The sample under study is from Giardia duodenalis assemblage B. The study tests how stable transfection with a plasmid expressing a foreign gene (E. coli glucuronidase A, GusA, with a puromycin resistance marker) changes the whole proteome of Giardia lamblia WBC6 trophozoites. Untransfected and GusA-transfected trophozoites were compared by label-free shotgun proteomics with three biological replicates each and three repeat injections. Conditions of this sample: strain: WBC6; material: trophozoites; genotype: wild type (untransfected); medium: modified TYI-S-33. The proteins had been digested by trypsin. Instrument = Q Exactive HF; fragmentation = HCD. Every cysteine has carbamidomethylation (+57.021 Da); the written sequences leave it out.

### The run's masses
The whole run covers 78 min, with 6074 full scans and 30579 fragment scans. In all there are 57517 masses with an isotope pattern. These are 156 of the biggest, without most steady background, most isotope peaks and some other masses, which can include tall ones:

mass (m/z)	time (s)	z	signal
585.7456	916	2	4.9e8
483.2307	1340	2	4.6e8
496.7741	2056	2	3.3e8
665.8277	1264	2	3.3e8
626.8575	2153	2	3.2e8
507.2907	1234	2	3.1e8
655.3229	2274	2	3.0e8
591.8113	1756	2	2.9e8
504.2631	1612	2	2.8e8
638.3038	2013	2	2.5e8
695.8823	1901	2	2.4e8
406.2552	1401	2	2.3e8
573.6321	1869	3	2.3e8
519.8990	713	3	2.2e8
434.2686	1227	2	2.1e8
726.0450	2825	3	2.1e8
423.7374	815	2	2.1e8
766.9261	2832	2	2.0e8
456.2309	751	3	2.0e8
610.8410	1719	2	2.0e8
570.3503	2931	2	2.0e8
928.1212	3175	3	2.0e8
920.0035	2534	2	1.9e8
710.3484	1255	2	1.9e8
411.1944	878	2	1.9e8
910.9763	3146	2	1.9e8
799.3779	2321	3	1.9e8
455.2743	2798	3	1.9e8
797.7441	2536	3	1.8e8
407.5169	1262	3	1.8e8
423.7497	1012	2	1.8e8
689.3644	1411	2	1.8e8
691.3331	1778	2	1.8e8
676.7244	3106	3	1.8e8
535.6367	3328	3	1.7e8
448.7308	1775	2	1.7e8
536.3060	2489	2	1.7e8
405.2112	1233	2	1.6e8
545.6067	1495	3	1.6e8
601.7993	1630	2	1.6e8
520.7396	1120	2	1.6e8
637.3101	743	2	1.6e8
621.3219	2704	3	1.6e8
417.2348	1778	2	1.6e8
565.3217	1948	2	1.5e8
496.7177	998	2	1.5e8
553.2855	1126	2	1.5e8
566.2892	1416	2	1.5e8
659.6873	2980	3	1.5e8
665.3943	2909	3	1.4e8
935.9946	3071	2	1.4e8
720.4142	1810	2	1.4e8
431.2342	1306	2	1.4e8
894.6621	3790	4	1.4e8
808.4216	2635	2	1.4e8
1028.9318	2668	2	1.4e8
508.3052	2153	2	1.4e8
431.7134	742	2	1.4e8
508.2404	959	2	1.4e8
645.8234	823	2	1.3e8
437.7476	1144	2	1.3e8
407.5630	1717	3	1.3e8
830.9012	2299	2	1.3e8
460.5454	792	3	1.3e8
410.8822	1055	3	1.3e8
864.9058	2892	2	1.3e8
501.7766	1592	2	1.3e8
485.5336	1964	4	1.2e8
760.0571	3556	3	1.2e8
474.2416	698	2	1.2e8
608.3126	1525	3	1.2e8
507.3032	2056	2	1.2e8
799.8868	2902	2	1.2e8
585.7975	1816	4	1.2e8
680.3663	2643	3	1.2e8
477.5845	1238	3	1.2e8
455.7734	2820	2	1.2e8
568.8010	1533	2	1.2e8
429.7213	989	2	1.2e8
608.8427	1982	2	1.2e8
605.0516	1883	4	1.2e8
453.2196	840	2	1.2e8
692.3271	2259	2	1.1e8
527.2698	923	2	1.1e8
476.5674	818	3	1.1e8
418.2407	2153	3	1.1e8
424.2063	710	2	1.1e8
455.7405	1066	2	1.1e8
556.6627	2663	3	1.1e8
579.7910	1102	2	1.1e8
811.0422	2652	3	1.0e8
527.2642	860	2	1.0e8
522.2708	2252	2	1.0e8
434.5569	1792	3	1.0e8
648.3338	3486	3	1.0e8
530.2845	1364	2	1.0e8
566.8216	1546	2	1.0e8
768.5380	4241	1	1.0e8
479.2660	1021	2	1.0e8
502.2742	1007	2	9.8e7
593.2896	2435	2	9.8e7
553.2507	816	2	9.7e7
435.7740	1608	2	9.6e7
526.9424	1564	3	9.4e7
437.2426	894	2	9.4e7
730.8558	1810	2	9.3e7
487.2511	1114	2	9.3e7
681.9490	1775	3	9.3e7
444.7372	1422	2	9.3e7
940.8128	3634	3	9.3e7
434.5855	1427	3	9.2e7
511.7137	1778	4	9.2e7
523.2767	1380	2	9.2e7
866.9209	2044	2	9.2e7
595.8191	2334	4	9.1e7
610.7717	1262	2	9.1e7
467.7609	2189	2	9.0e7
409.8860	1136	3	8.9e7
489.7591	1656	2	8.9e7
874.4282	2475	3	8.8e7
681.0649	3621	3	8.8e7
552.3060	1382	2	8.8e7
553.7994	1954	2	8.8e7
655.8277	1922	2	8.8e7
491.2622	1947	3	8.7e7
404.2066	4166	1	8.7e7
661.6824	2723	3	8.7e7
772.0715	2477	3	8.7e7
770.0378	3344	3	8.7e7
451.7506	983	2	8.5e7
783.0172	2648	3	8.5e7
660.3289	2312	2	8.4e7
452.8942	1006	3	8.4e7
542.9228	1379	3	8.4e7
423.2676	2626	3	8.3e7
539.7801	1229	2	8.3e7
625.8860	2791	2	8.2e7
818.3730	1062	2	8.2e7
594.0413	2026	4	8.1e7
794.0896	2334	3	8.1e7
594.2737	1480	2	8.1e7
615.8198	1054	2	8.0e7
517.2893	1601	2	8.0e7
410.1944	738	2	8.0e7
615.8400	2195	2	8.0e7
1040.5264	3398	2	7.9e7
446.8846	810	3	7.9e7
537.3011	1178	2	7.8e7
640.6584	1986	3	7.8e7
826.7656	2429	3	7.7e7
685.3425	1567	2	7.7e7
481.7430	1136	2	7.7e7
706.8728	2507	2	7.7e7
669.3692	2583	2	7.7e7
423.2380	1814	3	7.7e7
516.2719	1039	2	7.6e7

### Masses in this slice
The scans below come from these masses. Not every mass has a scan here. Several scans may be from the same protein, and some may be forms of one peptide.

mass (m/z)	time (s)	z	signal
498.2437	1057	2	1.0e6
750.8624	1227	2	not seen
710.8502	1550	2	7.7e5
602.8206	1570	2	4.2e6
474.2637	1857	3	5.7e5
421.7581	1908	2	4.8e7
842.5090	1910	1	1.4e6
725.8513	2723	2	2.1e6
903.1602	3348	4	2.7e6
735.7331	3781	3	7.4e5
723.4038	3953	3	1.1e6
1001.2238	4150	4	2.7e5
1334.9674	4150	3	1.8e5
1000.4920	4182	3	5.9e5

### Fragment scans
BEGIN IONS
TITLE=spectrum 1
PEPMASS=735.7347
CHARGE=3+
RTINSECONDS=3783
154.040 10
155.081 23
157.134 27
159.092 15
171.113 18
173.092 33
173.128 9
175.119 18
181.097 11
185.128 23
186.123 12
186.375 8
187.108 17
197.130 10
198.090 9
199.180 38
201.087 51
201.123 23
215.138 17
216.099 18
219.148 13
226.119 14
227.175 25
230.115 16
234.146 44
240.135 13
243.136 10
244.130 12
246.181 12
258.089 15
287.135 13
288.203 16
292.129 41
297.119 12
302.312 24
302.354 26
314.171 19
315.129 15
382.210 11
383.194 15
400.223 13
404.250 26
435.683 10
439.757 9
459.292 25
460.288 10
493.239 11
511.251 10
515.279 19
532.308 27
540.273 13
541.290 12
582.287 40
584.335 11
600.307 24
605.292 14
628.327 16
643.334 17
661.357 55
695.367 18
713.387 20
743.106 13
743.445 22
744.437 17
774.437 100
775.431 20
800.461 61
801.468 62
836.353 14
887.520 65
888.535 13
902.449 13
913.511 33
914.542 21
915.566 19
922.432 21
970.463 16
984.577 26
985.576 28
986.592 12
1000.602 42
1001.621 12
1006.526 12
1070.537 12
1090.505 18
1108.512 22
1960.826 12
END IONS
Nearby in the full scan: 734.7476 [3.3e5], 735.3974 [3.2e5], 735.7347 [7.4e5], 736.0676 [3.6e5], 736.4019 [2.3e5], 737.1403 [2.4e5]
Hits:
1. EALSQAIAEYQLILEQGISK via the M+1 peak (0.99)
From: Trichohyalin (QR46_1353, A0A132NX12)
Annotation: 173.092 [a2], 201.087 [b2], 234.146 [y2], 287.135 [internal SQA], 297.119 [internal EQG-H2O], 314.171 [b3], 315.129 [internal EQG], 383.194 [b4-H2O], 404.250 [y4], 511.251 [b5-H2O], 515.279 [y5-NH3], 532.308 [y5], 582.287 [b6-H2O], 600.307 [b6], 643.334 [y6-H2O], 661.357 [y6], 695.367 [b7-H2O], 713.387 [b7], 774.437 [y7], 887.520 [y8], 1000.602 [y9]

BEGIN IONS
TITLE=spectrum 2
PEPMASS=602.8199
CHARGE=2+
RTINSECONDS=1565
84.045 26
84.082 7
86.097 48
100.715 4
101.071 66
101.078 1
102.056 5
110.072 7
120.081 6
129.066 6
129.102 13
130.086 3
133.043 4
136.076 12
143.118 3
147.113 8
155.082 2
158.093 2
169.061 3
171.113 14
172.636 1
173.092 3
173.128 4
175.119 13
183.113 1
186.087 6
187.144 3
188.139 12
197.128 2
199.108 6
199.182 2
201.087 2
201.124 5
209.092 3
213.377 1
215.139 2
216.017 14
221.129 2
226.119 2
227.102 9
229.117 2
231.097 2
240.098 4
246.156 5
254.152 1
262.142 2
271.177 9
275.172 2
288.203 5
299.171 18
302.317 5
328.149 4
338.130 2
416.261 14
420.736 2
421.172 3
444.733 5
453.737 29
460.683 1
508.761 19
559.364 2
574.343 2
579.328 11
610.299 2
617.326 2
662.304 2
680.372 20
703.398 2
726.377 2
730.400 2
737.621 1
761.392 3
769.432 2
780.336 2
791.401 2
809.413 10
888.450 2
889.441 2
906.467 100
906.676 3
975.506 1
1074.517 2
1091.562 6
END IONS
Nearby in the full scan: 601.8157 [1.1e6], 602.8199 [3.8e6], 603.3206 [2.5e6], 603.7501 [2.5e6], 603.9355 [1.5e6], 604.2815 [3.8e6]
Hits:
1. IGQPETYGLAR (0.99)
Annotation: 84.045 [immonium E-H2O], 86.097 [immonium L/I], 101.071 [immonium Q], 102.056 [immonium E], 136.076 [immonium Y], 143.118 [a2], 158.093 [y1-NH3], 171.113 [b2], 175.119 [y1], 186.087 [internal GQ], 199.108 [internal PE-CO], 209.092 [internal PE-H2O], 226.119 [internal QP], 227.102 [internal PE], 231.097 [internal ET], 246.156 [y2], 271.177 [a3], 299.171 [b3], 328.149 [internal PET], 416.261 [y4], 444.733 [y8-H2O^2], 453.737 [y8^2], 508.761 [y9-H2O^2], 579.328 [y5], 680.372 [y6], 791.401 [y7-H2O], 809.413 [y7], 888.450 [y8-H2O], 889.441 [y8-NH3], 906.467 [y8], 1074.517 [y10-NH3]

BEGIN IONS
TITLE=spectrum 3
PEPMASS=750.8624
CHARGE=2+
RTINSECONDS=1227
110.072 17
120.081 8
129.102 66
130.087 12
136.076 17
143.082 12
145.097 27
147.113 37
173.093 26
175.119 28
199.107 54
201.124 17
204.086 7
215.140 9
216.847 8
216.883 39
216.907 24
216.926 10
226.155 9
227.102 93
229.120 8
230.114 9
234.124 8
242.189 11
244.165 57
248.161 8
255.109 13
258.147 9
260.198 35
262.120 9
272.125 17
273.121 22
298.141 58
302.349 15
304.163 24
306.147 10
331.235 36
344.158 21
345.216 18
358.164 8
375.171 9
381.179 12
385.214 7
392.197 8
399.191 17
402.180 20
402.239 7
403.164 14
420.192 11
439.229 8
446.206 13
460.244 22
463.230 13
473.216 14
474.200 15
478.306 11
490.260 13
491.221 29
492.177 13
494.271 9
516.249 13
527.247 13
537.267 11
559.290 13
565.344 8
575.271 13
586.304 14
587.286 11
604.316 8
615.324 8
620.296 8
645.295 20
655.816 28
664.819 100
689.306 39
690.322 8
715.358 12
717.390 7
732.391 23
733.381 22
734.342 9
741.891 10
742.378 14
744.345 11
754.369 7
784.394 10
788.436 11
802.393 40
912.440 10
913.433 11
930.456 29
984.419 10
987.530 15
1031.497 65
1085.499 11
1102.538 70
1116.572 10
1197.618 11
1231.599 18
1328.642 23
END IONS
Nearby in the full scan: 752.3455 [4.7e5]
Hits:
1. ATPEATQINDDTPK (0.99)
From: Trichohyalin (QR46_1353, A0A132NX12)
Annotation: 129.102 [y1-H2O], 130.087 [y1-NH3], 145.097 [a2], 147.113 [y1], 173.093 [b2], 226.155 [y2-H2O], 244.165 [y2], 298.141 [internal PEA], 345.216 [y3], 381.179 [b4-H2O], 399.191 [b4], 460.244 [y4], 516.249 [y9^2], 527.247 [internal PEATQ], 575.271 [y5], 655.816 [y12-H2O^2], 664.819 [y12^2], 689.306 [y6], 715.358 [y13^2], 784.394 [y7-H2O], 802.393 [y7], 912.440 [y8-H2O], 913.433 [y8-NH3], 930.456 [y8], 1031.497 [y9], 1085.499 [y10-NH3], 1102.538 [y10], 1231.599 [y11], 1328.642 [y12]

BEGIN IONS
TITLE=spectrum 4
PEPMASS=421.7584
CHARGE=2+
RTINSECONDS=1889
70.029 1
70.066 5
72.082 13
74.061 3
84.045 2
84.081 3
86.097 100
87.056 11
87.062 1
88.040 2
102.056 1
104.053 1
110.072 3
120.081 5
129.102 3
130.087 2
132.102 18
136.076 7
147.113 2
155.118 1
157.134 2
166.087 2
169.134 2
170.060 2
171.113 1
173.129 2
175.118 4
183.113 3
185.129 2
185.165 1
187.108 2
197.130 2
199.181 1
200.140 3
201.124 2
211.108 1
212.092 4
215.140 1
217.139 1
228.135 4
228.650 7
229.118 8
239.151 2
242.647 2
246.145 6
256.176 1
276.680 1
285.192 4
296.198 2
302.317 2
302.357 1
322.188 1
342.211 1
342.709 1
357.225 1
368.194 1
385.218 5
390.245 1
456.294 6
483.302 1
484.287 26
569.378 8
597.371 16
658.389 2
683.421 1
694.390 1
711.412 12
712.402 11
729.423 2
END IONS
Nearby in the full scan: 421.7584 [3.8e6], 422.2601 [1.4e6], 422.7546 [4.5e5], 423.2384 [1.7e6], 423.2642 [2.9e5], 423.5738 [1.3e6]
Hits:
1. VREVLNL (0.99)
Annotation: 72.082 [immonium V], 84.045 [immonium E-H2O], 86.097 [immonium L/I], 87.056 [immonium N], 102.056 [immonium E], 132.102 [y1], 228.135 [y2-H2O], 229.118 [y2-NH3], 239.151 [b2-NH3], 242.647 [b4^2], 246.145 [y2], 256.176 [b2], 357.225 [a3], 368.194 [b3-NH3], 385.218 [b3], 456.294 [a4], 484.287 [b4], 569.378 [a5], 597.371 [b5], 683.421 [a6], 694.390 [b6-NH3], 711.412 [b6]

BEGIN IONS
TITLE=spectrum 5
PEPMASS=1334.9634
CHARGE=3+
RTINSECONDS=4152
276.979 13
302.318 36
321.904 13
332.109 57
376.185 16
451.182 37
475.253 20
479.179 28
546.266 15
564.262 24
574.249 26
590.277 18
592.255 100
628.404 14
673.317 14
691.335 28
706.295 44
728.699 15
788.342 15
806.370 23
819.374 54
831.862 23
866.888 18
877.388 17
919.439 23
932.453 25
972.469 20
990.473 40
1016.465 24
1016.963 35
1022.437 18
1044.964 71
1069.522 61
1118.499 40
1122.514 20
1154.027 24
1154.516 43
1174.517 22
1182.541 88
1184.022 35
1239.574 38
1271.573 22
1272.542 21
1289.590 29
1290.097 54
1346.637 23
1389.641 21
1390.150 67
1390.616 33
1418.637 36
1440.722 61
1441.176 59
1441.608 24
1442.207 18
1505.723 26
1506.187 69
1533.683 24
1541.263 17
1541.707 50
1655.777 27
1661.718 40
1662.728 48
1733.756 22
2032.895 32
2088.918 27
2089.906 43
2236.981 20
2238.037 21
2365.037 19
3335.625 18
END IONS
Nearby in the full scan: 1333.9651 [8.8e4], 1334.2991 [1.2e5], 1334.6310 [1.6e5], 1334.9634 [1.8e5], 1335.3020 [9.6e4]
Hits:
1. TDDFLVDLAMTSLTIGAFGPTTAGADFSDHIINGECAR via the M+3 peak (0.98)
Annotation: 332.109 [b3], 376.185 [internal DFL], 451.182 [a4], 475.253 [internal DFLV], 479.179 [b4], 564.262 [a5], 574.249 [b5-H2O], 592.255 [b5], 673.317 [b6-H2O], 691.335 [b6], 706.295 [y6], 788.342 [b7-H2O], 806.370 [b7], 819.374 [y7], 866.888 [y16^2], 919.439 [b8], 932.453 [y8], 972.469 [b9-H2O], 990.473 [b9], 1016.465 [y19^2], 1016.963 [y19^2 M+1], 1044.964 [y20^2], 1069.522 [y9], 1118.499 [y21^2], 1154.027 [y22^2], 1182.541 [y23^2], 1271.573 [y11], 1289.590 [y25^2], 1290.097 [y25^2 M+1], 1389.641 [y27^2], 1390.150 [y27^2 M+1], 1418.637 [y12], 1505.723 [y29^2], 1533.683 [y13], 1661.718 [y15], 1662.728 [y15 M+1], 2088.918 [y20], 2089.906 [y20 M+1]

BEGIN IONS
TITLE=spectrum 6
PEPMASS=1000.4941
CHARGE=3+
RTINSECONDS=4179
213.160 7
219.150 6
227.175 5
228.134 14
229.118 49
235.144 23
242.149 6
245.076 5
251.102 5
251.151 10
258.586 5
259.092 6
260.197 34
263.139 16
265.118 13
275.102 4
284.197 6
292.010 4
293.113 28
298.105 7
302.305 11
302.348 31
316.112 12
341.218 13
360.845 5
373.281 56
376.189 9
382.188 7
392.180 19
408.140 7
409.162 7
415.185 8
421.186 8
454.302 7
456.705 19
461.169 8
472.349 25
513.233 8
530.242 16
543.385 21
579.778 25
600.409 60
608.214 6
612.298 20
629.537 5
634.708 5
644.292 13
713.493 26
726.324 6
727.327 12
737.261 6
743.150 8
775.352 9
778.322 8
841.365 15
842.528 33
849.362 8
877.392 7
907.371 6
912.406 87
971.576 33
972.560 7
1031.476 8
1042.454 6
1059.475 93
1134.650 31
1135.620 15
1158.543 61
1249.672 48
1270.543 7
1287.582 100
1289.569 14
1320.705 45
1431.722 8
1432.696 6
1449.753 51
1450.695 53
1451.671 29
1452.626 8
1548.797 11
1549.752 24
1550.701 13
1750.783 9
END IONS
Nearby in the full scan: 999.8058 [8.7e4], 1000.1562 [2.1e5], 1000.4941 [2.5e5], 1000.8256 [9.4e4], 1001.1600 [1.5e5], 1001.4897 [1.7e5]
Hits:
1. HLMMVDNAFVEYVEADYEELGAVLLK via the M+1 peak (0.99)
Annotation: 213.160 [internal VL], 227.175 [internal LL], 228.134 [internal GAV], 229.118 [internal VE], 235.144 [internal YV-CO], 242.149 [internal LGA], 251.151 [b2], 259.092 [internal EE], 260.197 [y2], 263.139 [internal YV], 265.118 [internal EY-CO], 275.102 [internal EY-H2O], 284.197 [internal AVL], 293.113 [internal EY], 298.105 [internal EAD-H2O], 316.112 [internal EAD], 341.218 [internal LGAV], 373.281 [y3], 376.189 [internal FVE], 382.188 [b3], 392.180 [internal VEY], 408.140 [internal DYE], 415.185 [internal VEAD], 421.186 [b7^2], 456.705 [b8^2], 472.349 [y4], 513.233 [b4], 530.242 [b9^2], 543.385 [y5], 579.778 [b10^2], 600.409 [y6], 612.298 [b5], 644.292 [b11^2], 713.493 [y7], 727.327 [b6], 775.352 [b13^2], 841.365 [b7], 842.528 [y8], 912.406 [b8], 971.576 [y9], 1031.476 [a9], 1042.454 [b9-NH3], 1059.475 [b9], 1134.650 [y10], 1158.543 [b10], 1249.672 [y11], 1270.543 [b11-NH3], 1287.582 [b11], 1320.705 [y12], 1431.722 [y13-H2O], 1432.696 [y13-NH3], 1449.753 [y13], 1548.797 [y14]

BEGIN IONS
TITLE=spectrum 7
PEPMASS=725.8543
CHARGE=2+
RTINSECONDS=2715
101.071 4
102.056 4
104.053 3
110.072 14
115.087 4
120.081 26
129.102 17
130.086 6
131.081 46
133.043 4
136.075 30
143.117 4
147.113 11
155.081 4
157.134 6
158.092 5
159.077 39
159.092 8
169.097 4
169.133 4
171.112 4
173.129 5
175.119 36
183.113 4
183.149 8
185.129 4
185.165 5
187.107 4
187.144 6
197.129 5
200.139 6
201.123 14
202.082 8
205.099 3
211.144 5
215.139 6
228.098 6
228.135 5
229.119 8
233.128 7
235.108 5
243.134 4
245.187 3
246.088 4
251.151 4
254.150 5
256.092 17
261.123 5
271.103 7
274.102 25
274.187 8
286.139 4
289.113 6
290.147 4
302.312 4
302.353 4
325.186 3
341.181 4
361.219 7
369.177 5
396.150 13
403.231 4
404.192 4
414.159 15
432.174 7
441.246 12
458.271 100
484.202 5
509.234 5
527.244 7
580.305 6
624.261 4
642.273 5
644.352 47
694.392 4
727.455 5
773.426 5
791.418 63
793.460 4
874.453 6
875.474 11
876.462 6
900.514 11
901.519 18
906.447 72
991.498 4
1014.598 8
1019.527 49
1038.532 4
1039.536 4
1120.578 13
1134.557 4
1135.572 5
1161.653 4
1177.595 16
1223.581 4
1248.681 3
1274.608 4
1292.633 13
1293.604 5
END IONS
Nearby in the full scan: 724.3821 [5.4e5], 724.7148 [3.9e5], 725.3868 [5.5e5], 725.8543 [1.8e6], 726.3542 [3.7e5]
Hits:
1. SADGTLDFWPSVR (0.99)
Annotation: 120.081 [immonium F], 131.081 [a2], 158.092 [y1-NH3], 159.077 [b2], 159.092 [immonium W], 169.097 [internal SV-H2O], 175.119 [y1], 187.107 [internal SV], 187.144 [internal TL-CO], 197.129 [internal TL-H2O], 201.123 [internal LD-CO], 215.139 [internal TL], 229.119 [internal LD], 256.092 [b3-H2O], 274.102 [b3], 274.187 [y2], 361.219 [y3], 414.159 [b5-H2O], 432.174 [b5], 441.246 [y4-NH3], 458.271 [y4], 527.244 [b6-H2O], 580.305 [y10-H2O^2], 642.273 [b7-H2O], 644.352 [y5], 791.418 [y6], 906.447 [y7], 1019.527 [y8], 1120.578 [y9], 1177.595 [y10], 1274.608 [y11-H2O], 1292.633 [y11]

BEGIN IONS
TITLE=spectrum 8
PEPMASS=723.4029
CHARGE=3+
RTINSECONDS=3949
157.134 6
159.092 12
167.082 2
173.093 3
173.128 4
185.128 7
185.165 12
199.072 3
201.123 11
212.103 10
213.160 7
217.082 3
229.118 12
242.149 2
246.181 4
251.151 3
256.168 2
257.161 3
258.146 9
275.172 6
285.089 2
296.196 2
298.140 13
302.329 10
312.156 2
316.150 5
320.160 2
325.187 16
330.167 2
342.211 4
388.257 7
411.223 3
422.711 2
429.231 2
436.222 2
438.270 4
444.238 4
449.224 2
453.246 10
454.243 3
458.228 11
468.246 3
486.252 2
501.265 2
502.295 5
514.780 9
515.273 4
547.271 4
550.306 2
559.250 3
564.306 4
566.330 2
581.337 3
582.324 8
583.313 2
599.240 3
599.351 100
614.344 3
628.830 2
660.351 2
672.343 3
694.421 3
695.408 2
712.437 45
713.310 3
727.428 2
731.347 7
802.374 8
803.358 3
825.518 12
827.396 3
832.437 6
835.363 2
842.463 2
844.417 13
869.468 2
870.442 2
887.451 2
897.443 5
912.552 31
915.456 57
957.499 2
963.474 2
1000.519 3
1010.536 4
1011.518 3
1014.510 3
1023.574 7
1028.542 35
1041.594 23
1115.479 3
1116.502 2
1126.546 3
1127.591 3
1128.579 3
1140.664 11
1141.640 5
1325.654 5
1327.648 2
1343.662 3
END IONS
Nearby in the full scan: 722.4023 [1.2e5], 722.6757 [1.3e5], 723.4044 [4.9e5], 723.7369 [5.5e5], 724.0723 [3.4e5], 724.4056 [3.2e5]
Hits:
1. WDKETALAIVESILPNLQK (0.99)
Annotation: 157.134 [internal AL-CO], 159.092 [immonium W], 173.093 [internal TA], 173.128 [internal SI-CO], 185.128 [internal AL], 185.165 [internal IV-CO], 199.072 [internal ES-H2O], 201.123 [internal SI], 212.103 [internal PN], 213.160 [internal IV], 217.082 [internal ES], 229.118 [internal VE], 242.149 [internal LQ], 256.168 [internal ALA], 257.161 [y2-H2O], 258.146 [y2-NH3], 275.172 [y2], 298.140 [internal VES-H2O], 312.156 [internal ESI-H2O], 316.150 [internal VES], 325.187 [internal LPN], 330.167 [internal ESI], 388.257 [y3], 422.711 [b7^2], 429.231 [internal IVES], 438.270 [internal ILPN], 449.224 [b8-H2O^2], 453.246 [internal PNLQ], 458.228 [b8^2], 502.295 [y4], 514.780 [b9^2], 559.250 [b4], 564.306 [b10^2], 582.324 [y5-NH3], 599.351 [y5], 628.830 [b11^2], 672.343 [b12^2], 695.408 [y6-NH3], 712.437 [y6], 731.347 [b6], 825.518 [y7], 827.396 [b7-NH3], 844.417 [b7], 897.443 [b8-H2O], 912.552 [y8], 915.456 [b8], 1010.536 [b9-H2O], 1011.518 [b9-NH3], 1023.574 [y9-H2O], 1028.542 [b9], 1041.594 [y9], 1127.591 [b10], 1140.664 [y10], 1325.654 [b12-H2O], 1343.662 [b12]

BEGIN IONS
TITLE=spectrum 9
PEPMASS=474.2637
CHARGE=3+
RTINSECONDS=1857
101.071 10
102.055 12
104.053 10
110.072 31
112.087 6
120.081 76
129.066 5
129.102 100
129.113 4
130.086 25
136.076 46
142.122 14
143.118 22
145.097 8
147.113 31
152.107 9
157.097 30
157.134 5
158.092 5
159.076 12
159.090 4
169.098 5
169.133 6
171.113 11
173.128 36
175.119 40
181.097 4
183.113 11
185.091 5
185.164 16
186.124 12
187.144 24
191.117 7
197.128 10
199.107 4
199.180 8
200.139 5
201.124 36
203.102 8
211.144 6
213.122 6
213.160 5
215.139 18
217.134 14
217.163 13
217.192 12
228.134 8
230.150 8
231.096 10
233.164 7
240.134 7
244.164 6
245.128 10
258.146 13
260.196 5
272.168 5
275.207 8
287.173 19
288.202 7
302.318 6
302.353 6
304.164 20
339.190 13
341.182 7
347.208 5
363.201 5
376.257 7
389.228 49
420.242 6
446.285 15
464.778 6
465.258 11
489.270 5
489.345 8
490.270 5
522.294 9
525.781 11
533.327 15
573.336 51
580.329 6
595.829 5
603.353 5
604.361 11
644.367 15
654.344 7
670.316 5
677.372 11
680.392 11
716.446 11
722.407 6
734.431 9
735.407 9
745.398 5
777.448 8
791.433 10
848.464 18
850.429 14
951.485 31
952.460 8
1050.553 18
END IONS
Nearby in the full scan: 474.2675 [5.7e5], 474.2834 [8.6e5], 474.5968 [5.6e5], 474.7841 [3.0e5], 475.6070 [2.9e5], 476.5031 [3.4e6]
Hits:
1. LTGVVTDMDLTKK (0.99)
Annotation: 104.053 [immonium M], 129.102 [y1-H2O], 130.086 [y1-NH3], 147.113 [y1], 187.144 [a2], 197.128 [b2-H2O], 215.139 [b2], 244.164 [a3], 275.207 [y2], 376.257 [y3], 489.345 [y4], 525.781 [y9^2], 604.361 [y5], 654.344 [y12^2], 735.407 [y6], 850.429 [y7], 951.485 [y8], 1050.553 [y9]

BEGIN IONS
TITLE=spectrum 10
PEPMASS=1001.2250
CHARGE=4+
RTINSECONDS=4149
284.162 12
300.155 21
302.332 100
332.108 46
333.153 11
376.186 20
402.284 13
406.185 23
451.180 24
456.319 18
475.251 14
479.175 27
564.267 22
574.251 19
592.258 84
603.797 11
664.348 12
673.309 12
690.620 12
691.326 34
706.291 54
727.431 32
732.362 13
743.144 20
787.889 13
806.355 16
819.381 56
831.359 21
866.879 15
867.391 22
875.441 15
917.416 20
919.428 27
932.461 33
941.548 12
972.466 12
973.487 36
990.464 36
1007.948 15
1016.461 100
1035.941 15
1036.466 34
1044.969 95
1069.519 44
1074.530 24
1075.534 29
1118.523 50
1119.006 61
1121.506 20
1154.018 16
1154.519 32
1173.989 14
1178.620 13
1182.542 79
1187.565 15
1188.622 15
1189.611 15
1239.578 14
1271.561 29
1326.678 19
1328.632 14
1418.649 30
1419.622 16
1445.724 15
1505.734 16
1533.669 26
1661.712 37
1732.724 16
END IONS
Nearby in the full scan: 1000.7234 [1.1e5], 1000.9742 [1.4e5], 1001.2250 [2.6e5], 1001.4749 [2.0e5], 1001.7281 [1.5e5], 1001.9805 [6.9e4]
Hits:
1. TDDFLVDLAMTSLTIGAFGPTTAGADFSDHIINGECAR via the M+2 peak (0.99)
Annotation: 300.155 [internal DLA], 332.108 [b3], 333.153 [internal GAFG], 376.186 [internal DFL], 406.185 [y3], 451.180 [a4], 475.251 [internal DFLV], 479.175 [b4], 564.267 [a5], 574.251 [b5-H2O], 592.258 [b5], 673.309 [b6-H2O], 691.326 [b6], 706.291 [y6], 806.355 [b7], 819.381 [y7], 831.359 [y15^2], 866.879 [y16^2], 917.416 [y17^2], 919.428 [b8], 932.461 [y8], 972.466 [b9-H2O], 990.464 [b9], 1007.948 [y19-NH3^2], 1016.461 [y19^2], 1036.466 [y20-NH3^2], 1044.969 [y20^2], 1069.519 [y9], 1118.523 [y21^2], 1121.506 [b10], 1154.018 [y22^2], 1154.519 [y22^2 M+1], 1182.542 [y23^2], 1271.561 [y11], 1418.649 [y12], 1505.734 [y29^2], 1533.669 [y13], 1661.712 [y15]

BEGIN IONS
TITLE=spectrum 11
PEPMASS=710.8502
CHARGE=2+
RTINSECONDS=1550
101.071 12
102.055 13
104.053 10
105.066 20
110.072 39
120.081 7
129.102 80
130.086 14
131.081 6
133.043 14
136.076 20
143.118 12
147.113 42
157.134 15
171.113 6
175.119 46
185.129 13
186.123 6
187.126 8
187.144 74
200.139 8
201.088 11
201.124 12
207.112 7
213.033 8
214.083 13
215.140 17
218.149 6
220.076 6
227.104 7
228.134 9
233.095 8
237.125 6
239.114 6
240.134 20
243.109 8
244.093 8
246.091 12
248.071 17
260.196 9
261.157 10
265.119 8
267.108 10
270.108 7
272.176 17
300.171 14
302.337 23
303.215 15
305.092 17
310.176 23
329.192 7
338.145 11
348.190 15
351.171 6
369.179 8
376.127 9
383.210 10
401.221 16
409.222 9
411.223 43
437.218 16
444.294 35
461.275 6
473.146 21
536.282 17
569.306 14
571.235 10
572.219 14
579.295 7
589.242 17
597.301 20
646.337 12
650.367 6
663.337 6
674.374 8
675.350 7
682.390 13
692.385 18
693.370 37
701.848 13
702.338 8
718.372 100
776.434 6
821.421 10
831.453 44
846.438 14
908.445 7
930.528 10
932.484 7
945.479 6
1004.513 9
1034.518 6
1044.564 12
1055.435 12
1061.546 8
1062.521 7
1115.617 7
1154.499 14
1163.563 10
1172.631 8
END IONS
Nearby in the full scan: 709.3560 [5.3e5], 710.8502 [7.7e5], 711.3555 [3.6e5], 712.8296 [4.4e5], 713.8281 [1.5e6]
Hits:
1. EKEEELMALSNK (0.90)
From: Trichohyalin (QR46_1353, A0A132NX12)
Annotation: 102.055 [a1], 104.053 [immonium M], 129.102 [y1-H2O], 130.086 [y1-NH3], 147.113 [y1], 240.134 [b2-H2O], 261.157 [y2], 348.190 [y3], 369.179 [b3-H2O], 461.275 [y4], 646.337 [y11^2], 663.337 [y6], 701.848 [p-H2O^2], 702.338 [p-NH3^2], 776.434 [y7], 1034.518 [y9], 1163.563 [y10]
Probable second peptide in the scan: SCGANVIPSSTGAAK, 2+, precursor 710.35. Ions: 218.149 [y2], 248.071 [b2], 305.092 [b3], 376.127 [b4], 589.242 [b6], 718.372 [y8], 831.453 [y9], 930.528 [y10], 1044.564 [y11], 1172.631 [y13]

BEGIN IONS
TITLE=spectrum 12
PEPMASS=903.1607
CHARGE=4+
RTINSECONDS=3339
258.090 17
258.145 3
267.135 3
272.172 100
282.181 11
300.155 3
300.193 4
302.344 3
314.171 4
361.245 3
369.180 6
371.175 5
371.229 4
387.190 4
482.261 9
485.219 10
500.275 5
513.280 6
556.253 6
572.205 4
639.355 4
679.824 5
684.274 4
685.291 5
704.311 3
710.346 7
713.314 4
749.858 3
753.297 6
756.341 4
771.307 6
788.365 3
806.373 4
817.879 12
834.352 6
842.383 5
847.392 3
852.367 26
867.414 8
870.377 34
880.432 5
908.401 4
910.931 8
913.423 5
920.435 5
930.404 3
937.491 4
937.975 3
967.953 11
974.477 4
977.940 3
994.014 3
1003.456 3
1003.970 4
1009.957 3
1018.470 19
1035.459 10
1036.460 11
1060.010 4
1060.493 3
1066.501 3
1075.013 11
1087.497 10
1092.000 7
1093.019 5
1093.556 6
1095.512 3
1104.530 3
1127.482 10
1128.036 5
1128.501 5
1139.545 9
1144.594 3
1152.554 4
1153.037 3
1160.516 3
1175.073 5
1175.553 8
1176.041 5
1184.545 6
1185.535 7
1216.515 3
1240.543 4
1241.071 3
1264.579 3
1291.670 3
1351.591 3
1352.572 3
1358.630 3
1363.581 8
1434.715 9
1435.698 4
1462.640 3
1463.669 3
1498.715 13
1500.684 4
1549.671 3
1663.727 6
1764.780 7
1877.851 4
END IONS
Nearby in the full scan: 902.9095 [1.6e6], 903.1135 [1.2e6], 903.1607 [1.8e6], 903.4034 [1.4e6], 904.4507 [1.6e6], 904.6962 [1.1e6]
Hits: not identified

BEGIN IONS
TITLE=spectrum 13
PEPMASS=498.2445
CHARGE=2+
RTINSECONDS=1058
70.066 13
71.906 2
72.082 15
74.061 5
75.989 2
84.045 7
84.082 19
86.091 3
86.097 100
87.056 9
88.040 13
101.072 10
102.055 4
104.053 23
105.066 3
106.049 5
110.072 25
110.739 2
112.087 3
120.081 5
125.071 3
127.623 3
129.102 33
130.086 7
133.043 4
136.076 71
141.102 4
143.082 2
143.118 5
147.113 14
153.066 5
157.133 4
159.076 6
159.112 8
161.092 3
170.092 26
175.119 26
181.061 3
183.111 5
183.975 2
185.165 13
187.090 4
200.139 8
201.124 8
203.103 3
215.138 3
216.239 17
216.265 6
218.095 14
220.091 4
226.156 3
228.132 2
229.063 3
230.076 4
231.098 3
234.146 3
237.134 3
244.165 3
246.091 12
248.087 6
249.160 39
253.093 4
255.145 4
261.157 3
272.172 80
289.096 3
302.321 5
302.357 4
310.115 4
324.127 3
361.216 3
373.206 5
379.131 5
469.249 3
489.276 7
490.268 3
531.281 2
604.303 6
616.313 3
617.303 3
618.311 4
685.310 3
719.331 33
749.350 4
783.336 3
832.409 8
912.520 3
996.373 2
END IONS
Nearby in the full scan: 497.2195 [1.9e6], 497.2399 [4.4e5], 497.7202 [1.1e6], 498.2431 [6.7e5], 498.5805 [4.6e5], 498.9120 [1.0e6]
Hits:
1. YLDDQSVR (0.99)
From: Trichohyalin (QR46_1353, A0A132NX12)
Annotation: 72.082 [immonium V], 84.045 [immonium Q-NH3], 86.097 [immonium L/I], 88.040 [immonium D], 101.072 [immonium Q], 112.087 [immonium R-NH3], 136.076 [immonium Y], 175.119 [y1], 249.160 [a2], 361.216 [y3], 489.276 [y4], 604.303 [y5], 719.331 [y6], 832.409 [y7]

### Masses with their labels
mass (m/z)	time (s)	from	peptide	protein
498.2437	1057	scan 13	YLDDQSVR	Trichohyalin (A0A132NX12)
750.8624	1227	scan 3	ATPEATQINDDTPK	Trichohyalin (A0A132NX12)
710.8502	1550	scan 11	EKEEELMALSNK	Trichohyalin (A0A132NX12)
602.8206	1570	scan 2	IGQPETYGLAR	-
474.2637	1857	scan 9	LTGVVTDMDLTKK	-
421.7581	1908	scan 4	VREVLNL	-
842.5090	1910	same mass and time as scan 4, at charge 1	VREVLNL	-
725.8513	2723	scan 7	SADGTLDFWPSVR	-
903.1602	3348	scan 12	not assigned	-
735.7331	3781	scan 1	EALSQAIAEYQLILEQGISK via the M+1 peak	Trichohyalin (A0A132NX12)
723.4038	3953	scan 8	WDKETALAIVESILPNLQK	-
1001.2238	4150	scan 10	TDDFLVDLAMTSLTIGAFGPTTAGADFSDHIINGECAR via the M+2 peak	-
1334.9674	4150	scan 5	TDDFLVDLAMTSLTIGAFGPTTAGADFSDHIINGECAR via the M+3 peak	-
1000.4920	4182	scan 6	HLMMVDNAFVEYVEADYEELGAVLLK via the M+1 peak	-

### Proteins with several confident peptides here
- Scans 1, 3, 11 and 13: 4 peptides of Trichohyalin (QR46_1353, A0A132NX12). These scans cover residues 96-115, 255-262, 472-483 and 893-906 of its 1049 residues.